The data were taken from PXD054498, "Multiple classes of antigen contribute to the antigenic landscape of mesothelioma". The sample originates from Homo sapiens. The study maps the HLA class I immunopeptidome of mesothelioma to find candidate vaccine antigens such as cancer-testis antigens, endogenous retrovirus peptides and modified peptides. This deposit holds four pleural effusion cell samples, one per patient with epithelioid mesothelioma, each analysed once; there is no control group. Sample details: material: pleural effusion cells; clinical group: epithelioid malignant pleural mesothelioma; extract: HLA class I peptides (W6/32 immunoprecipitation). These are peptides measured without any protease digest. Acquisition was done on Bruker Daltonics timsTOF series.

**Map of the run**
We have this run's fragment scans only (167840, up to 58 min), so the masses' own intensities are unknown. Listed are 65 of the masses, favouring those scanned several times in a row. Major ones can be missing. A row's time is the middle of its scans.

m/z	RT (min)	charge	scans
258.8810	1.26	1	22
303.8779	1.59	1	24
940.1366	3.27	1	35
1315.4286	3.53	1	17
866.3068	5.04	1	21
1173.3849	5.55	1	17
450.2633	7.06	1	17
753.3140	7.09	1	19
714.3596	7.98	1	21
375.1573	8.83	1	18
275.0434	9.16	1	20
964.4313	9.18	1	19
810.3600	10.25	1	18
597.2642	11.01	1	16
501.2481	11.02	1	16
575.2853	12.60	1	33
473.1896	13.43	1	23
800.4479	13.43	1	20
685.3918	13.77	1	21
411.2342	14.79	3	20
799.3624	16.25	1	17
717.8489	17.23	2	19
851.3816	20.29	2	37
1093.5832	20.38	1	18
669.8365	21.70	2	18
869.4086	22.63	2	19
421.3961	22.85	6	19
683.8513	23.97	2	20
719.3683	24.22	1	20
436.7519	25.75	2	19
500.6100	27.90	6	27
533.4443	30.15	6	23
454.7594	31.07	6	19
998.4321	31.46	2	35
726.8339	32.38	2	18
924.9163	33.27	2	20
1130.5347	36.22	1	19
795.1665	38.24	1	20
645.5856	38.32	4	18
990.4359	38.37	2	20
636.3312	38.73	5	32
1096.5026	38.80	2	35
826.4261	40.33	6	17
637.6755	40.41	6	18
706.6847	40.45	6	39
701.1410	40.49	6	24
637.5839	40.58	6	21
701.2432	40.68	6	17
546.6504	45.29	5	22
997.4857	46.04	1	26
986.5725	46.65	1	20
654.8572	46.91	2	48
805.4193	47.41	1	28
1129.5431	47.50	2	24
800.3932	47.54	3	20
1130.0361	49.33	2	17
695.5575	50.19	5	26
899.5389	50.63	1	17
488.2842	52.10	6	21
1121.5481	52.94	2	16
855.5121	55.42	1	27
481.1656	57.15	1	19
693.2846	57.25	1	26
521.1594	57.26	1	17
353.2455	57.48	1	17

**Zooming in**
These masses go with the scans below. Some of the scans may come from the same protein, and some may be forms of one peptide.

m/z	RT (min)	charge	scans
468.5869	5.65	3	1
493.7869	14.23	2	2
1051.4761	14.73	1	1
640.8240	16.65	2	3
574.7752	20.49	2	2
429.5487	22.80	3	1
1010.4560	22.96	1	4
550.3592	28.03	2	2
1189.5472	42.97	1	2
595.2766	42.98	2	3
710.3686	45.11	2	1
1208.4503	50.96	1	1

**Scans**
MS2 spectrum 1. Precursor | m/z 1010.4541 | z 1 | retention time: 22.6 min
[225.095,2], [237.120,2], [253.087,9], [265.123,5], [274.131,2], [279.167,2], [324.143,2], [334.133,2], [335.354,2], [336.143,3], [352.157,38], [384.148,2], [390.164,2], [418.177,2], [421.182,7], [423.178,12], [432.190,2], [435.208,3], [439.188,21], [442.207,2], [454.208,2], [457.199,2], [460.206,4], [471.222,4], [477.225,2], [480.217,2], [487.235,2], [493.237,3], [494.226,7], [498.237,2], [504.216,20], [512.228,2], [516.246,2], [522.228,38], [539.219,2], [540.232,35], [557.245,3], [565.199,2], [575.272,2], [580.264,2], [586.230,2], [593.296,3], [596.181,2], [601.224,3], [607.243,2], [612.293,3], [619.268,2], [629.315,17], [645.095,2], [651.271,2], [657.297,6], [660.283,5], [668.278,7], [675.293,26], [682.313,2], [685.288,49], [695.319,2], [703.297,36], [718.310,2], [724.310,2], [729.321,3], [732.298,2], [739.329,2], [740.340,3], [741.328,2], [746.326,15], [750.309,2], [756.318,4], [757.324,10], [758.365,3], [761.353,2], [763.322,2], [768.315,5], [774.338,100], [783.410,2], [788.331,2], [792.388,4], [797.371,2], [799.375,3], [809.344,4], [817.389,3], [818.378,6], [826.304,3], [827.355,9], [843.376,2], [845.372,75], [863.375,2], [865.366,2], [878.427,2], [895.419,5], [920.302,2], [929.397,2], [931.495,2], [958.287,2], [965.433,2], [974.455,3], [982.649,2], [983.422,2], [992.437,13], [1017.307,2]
Suggested sequence: DHVSTYAAF - 0.99
Source protein: HLA class II histocompatibility antigen, DP alpha 1 chain (HLA-DPA1, P20036)
Fragment ions: 225.095 a2; 237.120 y2; 253.087 b2; 352.157 b3; 421.182 b4-H2O; 423.178 internal-STYA; 439.188 b4; 471.222 y4; 522.228 b5-H2O; 540.232 b5; 675.293 a6; 685.288 b6-H2O; 703.297 b6; 740.340 y7-H2O; 756.318 b7-H2O; 758.365 y7; 774.338 b7; 827.355 b8-H2O; 845.372 b8; 895.419 y8; 992.437 precursor-H2O

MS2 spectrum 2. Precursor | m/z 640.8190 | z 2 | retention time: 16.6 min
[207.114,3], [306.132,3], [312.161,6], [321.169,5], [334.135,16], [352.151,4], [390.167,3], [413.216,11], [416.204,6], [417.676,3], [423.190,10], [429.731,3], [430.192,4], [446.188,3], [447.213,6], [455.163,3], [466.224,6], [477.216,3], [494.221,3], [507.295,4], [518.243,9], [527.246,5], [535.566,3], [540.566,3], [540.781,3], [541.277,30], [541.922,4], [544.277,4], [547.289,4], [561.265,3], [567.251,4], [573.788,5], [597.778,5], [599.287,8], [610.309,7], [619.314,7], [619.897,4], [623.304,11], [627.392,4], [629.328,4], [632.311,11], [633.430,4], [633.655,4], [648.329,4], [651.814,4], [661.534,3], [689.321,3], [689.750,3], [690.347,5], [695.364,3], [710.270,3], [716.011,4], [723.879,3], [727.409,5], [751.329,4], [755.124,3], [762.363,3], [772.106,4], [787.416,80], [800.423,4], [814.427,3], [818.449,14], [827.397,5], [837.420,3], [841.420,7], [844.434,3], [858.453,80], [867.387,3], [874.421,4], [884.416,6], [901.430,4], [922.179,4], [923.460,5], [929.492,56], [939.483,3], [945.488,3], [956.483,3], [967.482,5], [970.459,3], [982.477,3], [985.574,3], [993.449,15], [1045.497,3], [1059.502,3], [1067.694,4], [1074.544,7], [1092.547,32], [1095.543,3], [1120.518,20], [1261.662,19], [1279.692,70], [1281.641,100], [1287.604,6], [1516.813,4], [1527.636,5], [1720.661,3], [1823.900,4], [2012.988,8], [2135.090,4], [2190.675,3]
Suggested sequence: STYAAFVQTHR - 0.99
Source protein: HLA class II histocompatibility antigen, DP alpha 1 chain (HLA-DPA1, P20036)
Fragment ions: 312.161 y5-NH3++; 334.135 b3-H2O; 352.151 b3; 413.216 y3; 423.190 b4; 429.731 y7++; 466.224 a5; 494.221 b5; 541.277 y4; 632.311 precursor-NH3++; 787.416 y6; 841.420 y7-NH3; 858.453 y7; 929.492 y8; 1074.544 y9-H2O; 1092.547 y9

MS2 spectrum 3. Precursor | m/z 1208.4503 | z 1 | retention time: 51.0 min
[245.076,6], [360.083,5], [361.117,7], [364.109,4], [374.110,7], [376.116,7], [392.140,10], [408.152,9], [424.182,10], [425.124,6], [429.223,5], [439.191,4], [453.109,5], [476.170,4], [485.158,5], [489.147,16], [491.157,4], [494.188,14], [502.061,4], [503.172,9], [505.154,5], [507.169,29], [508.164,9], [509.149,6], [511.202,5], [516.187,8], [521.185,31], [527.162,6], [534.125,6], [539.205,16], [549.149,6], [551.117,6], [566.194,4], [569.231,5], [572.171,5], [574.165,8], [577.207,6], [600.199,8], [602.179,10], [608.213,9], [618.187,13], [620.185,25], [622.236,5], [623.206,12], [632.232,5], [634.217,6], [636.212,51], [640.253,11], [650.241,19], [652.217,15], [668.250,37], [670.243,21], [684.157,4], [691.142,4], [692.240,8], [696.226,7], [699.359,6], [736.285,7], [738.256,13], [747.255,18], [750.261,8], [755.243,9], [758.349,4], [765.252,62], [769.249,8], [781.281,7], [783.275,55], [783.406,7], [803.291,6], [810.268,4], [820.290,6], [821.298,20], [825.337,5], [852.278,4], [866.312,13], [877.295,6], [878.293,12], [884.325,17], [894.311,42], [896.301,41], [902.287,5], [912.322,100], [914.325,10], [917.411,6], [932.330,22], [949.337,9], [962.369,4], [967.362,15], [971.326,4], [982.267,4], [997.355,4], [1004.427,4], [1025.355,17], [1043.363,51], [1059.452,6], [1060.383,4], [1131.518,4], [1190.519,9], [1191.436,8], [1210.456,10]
Suggested sequence: FEFDEDEMF - 0.90
Source protein: HLA class II histocompatibility antigen, DP alpha 1 chain (HLA-DPA1, P20036)
Fragment ions: 245.076 internal-DE; 376.116 internal-DEM; 392.140 internal-EFD; 408.152 y3-H2O; 424.182 b3; 489.147 internal-DEDE; 505.154 internal-EDEM; 507.169 internal-FDED; 508.164 internal-FDED M+1; 521.185 internal-EFDE; 539.205 b4; 640.253 a5; 650.241 b5-H2O; 652.217 y5-H2O; 668.250 b5; 670.243 y5; 765.252 b6-H2O; 783.275 b6; 884.325 a7; 894.311 b7-H2O; 912.322 b7; 914.325 y7-H2O; 932.330 y7; 1025.355 b8-H2O; 1043.363 b8; 1191.436 precursor-NH3

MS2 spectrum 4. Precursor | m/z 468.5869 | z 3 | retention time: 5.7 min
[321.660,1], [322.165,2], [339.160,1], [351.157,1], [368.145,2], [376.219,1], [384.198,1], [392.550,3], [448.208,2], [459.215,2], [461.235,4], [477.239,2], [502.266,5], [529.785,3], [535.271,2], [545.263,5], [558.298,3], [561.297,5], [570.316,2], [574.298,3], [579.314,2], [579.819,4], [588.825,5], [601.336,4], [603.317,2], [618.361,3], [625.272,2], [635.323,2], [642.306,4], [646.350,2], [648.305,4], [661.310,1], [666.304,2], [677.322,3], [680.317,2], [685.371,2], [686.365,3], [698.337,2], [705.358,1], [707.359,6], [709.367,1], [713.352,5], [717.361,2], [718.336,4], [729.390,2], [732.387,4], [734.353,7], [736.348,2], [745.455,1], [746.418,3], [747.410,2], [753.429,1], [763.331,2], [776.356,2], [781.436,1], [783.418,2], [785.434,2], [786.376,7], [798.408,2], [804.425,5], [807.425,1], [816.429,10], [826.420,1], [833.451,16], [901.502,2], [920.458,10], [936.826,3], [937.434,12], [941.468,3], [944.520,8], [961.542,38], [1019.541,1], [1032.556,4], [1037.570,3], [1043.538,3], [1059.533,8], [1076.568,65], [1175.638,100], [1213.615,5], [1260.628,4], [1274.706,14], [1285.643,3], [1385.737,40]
Suggested sequence: EVVDKSQVSRTR - 0.99
Source protein: Lethal(3)malignant brain tumor-like protein 2 (L3MBTL2, Q969R5)
Fragment ions: 392.550 y10+++; 459.215 internal-DKSQ; 502.266 y4-NH3; 529.785 y9-H2O++; 579.314 y10-H2O++; 601.336 y5-NH3; 618.361 y5; 729.390 y6-NH3; 746.418 y6; 747.410 y6 M+1; 816.429 y7-NH3; 833.451 y7; 944.520 y8-NH3; 961.542 y8; 1059.533 y9-NH3; 1076.568 y9; 1175.638 y10; 1274.706 y11

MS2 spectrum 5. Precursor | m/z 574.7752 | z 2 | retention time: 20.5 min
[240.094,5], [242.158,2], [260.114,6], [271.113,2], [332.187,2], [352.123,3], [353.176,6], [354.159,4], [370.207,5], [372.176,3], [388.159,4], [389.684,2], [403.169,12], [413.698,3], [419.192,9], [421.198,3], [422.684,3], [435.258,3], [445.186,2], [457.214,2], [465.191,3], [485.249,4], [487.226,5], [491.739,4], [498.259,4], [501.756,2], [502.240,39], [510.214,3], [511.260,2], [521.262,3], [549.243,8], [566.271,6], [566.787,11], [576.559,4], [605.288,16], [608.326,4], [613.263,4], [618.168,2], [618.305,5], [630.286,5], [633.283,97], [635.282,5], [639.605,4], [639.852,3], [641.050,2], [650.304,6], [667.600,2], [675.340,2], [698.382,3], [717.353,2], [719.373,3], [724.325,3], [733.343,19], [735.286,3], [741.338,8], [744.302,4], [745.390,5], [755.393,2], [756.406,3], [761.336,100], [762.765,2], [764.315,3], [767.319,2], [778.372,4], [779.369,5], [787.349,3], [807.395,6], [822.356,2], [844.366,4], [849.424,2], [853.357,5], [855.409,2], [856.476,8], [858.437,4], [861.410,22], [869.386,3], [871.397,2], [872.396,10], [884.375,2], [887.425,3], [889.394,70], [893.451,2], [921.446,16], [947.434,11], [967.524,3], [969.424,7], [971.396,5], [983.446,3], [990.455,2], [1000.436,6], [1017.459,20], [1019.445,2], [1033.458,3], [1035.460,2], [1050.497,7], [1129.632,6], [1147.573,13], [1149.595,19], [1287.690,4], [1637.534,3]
Suggested sequence: MRDVMQQQL - 0.99
Source protein: Lamin-B2 (LMNB2, Q03252)
Fragment ions: 271.113 b2-NH3; 370.207 y3-H2O; 372.176 b6-H2O++; 388.159 internal-MQQ; 403.169 b3; 487.226 internal-VMQQ; 498.259 y4-H2O; 502.240 b4; 566.271 precursor-NH3++; 605.288 a5; 630.286 y5-NH3; 633.283 b5; 733.343 a6; 744.302 b6-NH3; 761.336 b6; 844.366 y7-NH3; 861.410 y7; 871.397 b7-H2O; 889.394 b7; 1000.436 b8-NH3; 1017.459 b8

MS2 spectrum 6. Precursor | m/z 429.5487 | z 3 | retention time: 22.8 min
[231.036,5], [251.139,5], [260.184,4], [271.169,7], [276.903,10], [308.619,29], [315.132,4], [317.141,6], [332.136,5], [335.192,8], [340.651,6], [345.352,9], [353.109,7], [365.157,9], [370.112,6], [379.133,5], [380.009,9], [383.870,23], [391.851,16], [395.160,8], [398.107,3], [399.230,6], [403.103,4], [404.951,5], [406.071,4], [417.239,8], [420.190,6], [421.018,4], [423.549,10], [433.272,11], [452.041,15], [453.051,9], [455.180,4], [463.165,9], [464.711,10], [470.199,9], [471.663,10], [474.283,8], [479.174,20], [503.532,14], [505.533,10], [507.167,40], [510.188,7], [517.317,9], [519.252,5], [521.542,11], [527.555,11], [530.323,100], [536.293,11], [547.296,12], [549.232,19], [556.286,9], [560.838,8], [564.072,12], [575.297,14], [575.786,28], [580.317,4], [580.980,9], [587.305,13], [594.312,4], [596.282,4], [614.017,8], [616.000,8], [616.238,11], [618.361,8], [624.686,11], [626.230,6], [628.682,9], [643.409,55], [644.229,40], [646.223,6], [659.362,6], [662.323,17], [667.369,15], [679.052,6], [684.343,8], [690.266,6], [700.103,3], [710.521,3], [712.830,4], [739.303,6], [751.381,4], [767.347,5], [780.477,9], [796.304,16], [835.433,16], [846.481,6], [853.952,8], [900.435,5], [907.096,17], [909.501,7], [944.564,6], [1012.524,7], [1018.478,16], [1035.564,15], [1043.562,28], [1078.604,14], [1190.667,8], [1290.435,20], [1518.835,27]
Suggested sequence: HHCEHLLERL - 0.99
Source protein: Myoneurin (MYNN, Q9NPC7)
Fragment ions: 271.169 y2-NH3; 370.112 internal-HCE; 399.230 y3-H2O; 417.239 y3; 423.549 precursor-H2O+++; 479.174 a4; 507.167 b4; 530.323 y4; 575.297 y9++; 616.238 a5; 626.230 b5-H2O; 643.409 y5; 644.229 b5; 739.303 b6-H2O; 780.477 y6; 909.501 y7; 1012.524 y8

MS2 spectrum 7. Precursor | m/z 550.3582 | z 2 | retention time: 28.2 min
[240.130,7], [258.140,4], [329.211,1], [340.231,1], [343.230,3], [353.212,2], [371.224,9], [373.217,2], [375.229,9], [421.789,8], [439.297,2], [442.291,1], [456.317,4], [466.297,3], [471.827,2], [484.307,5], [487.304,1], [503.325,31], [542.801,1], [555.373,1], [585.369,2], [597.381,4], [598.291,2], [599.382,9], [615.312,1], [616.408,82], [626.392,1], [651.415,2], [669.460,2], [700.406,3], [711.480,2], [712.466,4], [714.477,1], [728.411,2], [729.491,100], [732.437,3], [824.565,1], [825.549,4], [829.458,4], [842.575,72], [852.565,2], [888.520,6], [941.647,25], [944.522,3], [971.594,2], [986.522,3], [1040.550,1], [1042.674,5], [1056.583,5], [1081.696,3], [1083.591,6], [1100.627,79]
Suggested sequence: GTVLIIKSLR - 0.99
Source protein: HLA class II histocompatibility antigen, DP alpha 1 chain (HLA-DPA1, P20036)
Fragment ions: 240.130 b3-H2O; 258.140 b3; 329.211 internal-IKS; 343.230 a4; 353.212 b4-H2O; 371.224 b4; 375.229 y3; 421.789 y7++; 442.291 internal-IIKS; 456.317 a5; 466.297 b5-H2O; 484.307 b5; 503.325 y4; 597.381 b6; 599.382 y5-NH3; 616.408 y5; 711.480 y6-H2O; 712.466 y6-NH3; 729.491 y6; 824.565 y7-H2O; 825.549 y7-NH3; 842.575 y7; 941.647 y8; 1042.674 y9

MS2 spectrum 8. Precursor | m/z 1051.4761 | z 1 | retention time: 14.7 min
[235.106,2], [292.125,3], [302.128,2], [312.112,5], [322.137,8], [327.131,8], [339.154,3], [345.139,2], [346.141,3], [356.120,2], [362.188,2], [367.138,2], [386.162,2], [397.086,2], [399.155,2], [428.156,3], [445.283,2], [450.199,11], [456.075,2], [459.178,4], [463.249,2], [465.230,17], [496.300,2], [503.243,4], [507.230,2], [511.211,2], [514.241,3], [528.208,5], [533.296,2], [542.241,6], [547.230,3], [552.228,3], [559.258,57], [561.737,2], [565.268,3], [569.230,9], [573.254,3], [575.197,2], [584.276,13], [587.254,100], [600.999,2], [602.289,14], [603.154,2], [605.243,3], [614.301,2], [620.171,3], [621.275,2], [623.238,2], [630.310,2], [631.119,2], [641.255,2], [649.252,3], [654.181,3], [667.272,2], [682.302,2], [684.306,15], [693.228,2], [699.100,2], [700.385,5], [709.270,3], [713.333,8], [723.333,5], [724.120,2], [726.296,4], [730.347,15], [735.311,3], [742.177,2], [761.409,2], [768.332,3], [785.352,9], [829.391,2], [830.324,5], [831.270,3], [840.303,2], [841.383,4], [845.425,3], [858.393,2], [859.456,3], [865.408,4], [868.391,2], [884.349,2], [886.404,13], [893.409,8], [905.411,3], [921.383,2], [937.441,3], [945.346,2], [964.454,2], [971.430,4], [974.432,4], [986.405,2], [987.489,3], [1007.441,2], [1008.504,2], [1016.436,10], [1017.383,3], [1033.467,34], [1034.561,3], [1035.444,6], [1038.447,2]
Suggested sequence: SAYQHPTTF - 0.99
Source protein: Glutamine and serine-rich protein 1 (QSER1, Q2KHR3)
Fragment ions: 235.106 internal-AY; 292.125 internal-YQ; 322.137 b3; 450.199 b4; 465.230 y4; 559.258 a5; 584.276 y5-H2O; 587.254 b5; 602.289 y5; 684.306 b6; 730.347 y6; 768.332 b7-NH3; 785.352 b7; 858.393 a8; 868.391 b8-H2O; 886.404 b8; 893.409 y7; 964.454 y8; 1033.467 precursor-H2O

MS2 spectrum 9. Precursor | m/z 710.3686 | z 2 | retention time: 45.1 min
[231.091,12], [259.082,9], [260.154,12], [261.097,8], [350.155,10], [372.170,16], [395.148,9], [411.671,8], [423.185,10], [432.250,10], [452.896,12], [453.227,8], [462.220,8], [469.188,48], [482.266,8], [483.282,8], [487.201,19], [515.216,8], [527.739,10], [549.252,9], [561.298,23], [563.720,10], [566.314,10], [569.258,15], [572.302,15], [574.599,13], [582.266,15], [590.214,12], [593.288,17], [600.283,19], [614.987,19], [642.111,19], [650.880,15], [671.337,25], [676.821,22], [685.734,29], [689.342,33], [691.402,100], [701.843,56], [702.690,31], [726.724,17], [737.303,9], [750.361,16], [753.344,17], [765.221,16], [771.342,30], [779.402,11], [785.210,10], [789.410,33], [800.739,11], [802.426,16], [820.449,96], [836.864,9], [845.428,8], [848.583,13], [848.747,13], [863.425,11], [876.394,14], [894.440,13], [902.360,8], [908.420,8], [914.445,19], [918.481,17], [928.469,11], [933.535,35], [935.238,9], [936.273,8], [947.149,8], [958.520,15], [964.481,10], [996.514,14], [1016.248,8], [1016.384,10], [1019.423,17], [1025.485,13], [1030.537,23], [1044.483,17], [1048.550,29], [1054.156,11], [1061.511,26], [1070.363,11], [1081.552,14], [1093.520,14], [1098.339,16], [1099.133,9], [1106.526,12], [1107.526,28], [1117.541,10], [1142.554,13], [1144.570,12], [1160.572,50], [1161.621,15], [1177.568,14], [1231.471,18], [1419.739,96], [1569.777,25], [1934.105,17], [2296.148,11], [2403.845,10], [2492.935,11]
Suggested sequence: EEIDLEGKFVQL - 0.99
Source protein: Lamin-B2 (LMNB2, Q03252)
Fragment ions: 231.091 a2; 259.082 b2; 260.154 y2; 372.170 b3; 432.250 internal-GKFV; 469.188 b4-H2O; 487.201 b4; 572.302 y10-H2O++; 582.266 b5-H2O; 600.283 b5; 691.402 y6; 701.843 precursor-NH3++; 802.426 y7-H2O; 820.449 y7; 914.445 b8; 933.535 y8; 1030.537 y9-H2O; 1044.483 b9-NH3; 1048.550 y9; 1061.511 b9; 1142.554 b10-H2O; 1144.570 y10-NH3; 1160.572 b10; 1161.621 y10; 1419.739 precursor

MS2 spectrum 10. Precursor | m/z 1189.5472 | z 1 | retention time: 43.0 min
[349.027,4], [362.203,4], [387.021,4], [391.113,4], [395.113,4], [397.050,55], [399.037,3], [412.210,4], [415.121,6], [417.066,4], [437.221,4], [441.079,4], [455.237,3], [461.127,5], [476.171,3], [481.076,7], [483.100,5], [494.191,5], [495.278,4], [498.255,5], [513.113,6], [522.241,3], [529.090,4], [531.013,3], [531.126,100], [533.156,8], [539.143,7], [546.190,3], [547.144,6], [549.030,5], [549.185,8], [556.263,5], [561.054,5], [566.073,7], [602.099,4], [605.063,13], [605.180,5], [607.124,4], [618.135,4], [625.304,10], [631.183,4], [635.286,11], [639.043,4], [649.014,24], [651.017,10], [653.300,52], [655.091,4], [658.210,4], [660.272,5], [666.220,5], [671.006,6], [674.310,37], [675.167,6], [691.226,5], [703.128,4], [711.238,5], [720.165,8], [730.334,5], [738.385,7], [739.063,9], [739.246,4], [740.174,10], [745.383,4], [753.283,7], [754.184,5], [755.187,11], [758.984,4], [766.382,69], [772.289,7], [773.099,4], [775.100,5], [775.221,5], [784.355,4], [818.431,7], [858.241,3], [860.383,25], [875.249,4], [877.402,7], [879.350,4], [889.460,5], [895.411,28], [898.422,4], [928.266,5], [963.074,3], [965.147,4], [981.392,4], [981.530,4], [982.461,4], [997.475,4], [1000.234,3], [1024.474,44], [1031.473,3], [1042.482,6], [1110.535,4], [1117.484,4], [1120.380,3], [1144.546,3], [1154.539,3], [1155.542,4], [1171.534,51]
Suggested sequence: ETVWHLEEF - 0.99
Source protein: HLA class II histocompatibility antigen, DP alpha 1 chain (HLA-DPA1, P20036)
Fragment ions: 437.221 internal-WHL; 625.304 a5; 635.286 b5-H2O; 653.300 b5; 674.310 y5; 738.385 a6; 766.382 b6; 860.383 y6; 877.402 b7-H2O; 895.411 b7; 1024.474 b8; 1042.482 y8-H2O; 1171.534 precursor-H2O

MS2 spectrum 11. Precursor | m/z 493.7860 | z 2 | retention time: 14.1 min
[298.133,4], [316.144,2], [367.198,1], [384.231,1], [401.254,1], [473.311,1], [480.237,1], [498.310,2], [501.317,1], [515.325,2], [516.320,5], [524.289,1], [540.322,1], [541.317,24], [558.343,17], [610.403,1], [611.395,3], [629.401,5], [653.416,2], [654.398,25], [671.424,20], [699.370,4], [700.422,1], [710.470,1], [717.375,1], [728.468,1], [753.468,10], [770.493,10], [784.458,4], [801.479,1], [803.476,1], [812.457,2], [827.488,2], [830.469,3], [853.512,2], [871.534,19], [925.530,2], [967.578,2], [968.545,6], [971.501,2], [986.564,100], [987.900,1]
Suggested sequence: DTVIGGRLR - 0.95
Source protein: Lethal(3)malignant brain tumor-like protein 2 (L3MBTL2, Q969R5)
Fragment ions: 298.133 b3-H2O; 316.144 b3; 384.231 internal-IGGR; 501.317 y4; 541.317 y5-NH3; 558.343 y5; 654.398 y6-NH3; 671.424 y6; 699.370 b7; 753.468 y7-NH3; 770.493 y7; 784.458 a8; 812.457 b8; 853.512 y8-H2O; 871.534 y8; 986.564 precursor

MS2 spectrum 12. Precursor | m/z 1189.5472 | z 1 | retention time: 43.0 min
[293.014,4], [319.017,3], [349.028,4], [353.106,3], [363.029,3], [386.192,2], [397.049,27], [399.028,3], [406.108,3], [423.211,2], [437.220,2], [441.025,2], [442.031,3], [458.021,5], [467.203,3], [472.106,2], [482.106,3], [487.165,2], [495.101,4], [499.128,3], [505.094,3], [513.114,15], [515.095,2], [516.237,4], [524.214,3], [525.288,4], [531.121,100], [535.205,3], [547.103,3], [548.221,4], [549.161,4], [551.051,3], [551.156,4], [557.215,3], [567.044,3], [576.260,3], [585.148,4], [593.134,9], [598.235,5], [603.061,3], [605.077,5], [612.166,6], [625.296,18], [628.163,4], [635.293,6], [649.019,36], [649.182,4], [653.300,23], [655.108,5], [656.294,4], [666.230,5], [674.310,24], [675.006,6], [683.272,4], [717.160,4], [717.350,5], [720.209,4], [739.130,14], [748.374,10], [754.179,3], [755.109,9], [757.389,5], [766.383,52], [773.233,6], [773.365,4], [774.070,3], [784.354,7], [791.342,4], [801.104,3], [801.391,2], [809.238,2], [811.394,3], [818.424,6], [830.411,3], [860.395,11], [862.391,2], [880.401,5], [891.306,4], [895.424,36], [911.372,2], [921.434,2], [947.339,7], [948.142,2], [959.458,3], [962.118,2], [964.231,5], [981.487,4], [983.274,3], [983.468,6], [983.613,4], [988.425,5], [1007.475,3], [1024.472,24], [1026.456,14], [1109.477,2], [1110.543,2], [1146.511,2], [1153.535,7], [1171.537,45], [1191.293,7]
The same precursor as scan 10 and at about the same time. Recurring here: that scan's b5, b6, b7, b8, y5 and y6.
Suggested sequence: ETVWHLEEF - 0.99
Source protein: HLA class II histocompatibility antigen, DP alpha 1 chain (HLA-DPA1, P20036)
Fragment ions: 423.211 internal-VWH; 437.220 internal-WHL; 516.237 b4; 625.296 a5; 635.293 b5-H2O; 653.300 b5; 656.294 y5-H2O; 674.310 y5; 748.374 b6-H2O; 766.383 b6; 860.395 y6; 895.424 b7; 959.458 y7; 1024.472 b8; 1171.537 precursor-H2O

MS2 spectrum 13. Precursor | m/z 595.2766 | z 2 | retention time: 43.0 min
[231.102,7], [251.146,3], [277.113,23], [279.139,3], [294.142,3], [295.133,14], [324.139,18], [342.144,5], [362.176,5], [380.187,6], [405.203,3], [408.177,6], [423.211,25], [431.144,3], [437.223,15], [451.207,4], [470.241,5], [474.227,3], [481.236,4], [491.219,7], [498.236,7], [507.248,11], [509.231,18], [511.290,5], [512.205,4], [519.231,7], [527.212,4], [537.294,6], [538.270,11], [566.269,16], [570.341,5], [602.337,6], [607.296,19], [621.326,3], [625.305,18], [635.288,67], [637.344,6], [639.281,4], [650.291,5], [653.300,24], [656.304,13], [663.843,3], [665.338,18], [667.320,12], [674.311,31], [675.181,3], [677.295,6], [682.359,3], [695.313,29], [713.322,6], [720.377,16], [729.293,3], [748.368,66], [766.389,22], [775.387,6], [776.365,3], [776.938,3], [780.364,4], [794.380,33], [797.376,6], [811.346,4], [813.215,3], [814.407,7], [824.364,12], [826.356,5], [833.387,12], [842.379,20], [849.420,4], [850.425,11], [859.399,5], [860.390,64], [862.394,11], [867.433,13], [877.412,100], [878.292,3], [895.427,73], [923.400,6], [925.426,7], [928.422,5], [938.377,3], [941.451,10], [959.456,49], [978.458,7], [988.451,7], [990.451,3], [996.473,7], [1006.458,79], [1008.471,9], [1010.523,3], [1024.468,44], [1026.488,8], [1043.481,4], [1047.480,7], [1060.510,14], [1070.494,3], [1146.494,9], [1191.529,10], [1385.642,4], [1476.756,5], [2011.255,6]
The same neutral mass as scan 10, in a different charge state and at about the same time. Shared peaks include scan 10's b5, b6, b7, b8, y5 and y6.
Suggested sequence: ETVWHLEEF - 0.99
Source protein: HLA class II histocompatibility antigen, DP alpha 1 chain (HLA-DPA1, P20036)
Fragment ions: 251.146 internal-HL; 277.113 y2-H2O; 324.139 internal-WH; 362.176 internal-HLE-H2O; 380.187 internal-HLE; 423.211 internal-VWH; 437.223 internal-WHL; 498.236 b4-H2O; 509.231 internal-HLEE; 566.269 internal-WHLE; 625.305 a5; 635.288 b5-H2O; 653.300 b5; 656.304 y5-H2O; 674.311 y5; 748.368 b6-H2O; 766.389 b6; 842.379 y6-H2O; 860.390 y6; 867.433 a7; 877.412 b7-H2O; 895.427 b7; 941.451 y7-H2O; 959.456 y7; 996.473 a8; 1006.458 b8-H2O; 1024.468 b8; 1060.510 y8

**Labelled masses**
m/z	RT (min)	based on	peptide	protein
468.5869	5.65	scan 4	EVVDKSQVSRTR	L3MBTL2
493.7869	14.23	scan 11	DTVIGGRLR	L3MBTL2
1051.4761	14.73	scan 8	SAYQHPTTF	QSER1
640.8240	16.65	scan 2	STYAAFVQTHR	HLA-DPA1
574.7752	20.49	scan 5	MRDVMQQQL	LMNB2
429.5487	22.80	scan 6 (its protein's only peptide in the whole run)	HHCEHLLERL	MYNN (rests on one peptide)
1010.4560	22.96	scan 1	DHVSTYAAF	HLA-DPA1
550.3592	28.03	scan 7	GTVLIIKSLR	HLA-DPA1
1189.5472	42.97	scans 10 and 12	ETVWHLEEF	HLA-DPA1
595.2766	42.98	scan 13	ETVWHLEEF	HLA-DPA1
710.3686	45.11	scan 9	EEIDLEGKFVQL	LMNB2
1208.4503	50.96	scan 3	FEFDEDEMF	HLA-DPA1

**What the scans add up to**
- Scans 1, 2, 3, 7, 10, 12 and 13: 5 peptides of HLA class II histocompatibility antigen, DP alpha 1 chain (HLA-DPA1, P20036). These scans cover residues 35-48, 55-63, 71-79 and 240-249 of its 260 residues.
- Scans 4 and 11: 2 peptides of Lethal(3)malignant brain tumor-like protein 2 (L3MBTL2, Q969R5). These scans cover residues 330-341 and 346-354 of its 705 residues.
- Scans 5 and 9: 2 peptides of Lamin-B2 (LMNB2, Q03252). These scans cover residues 363-371 and 477-488 of its 620 residues.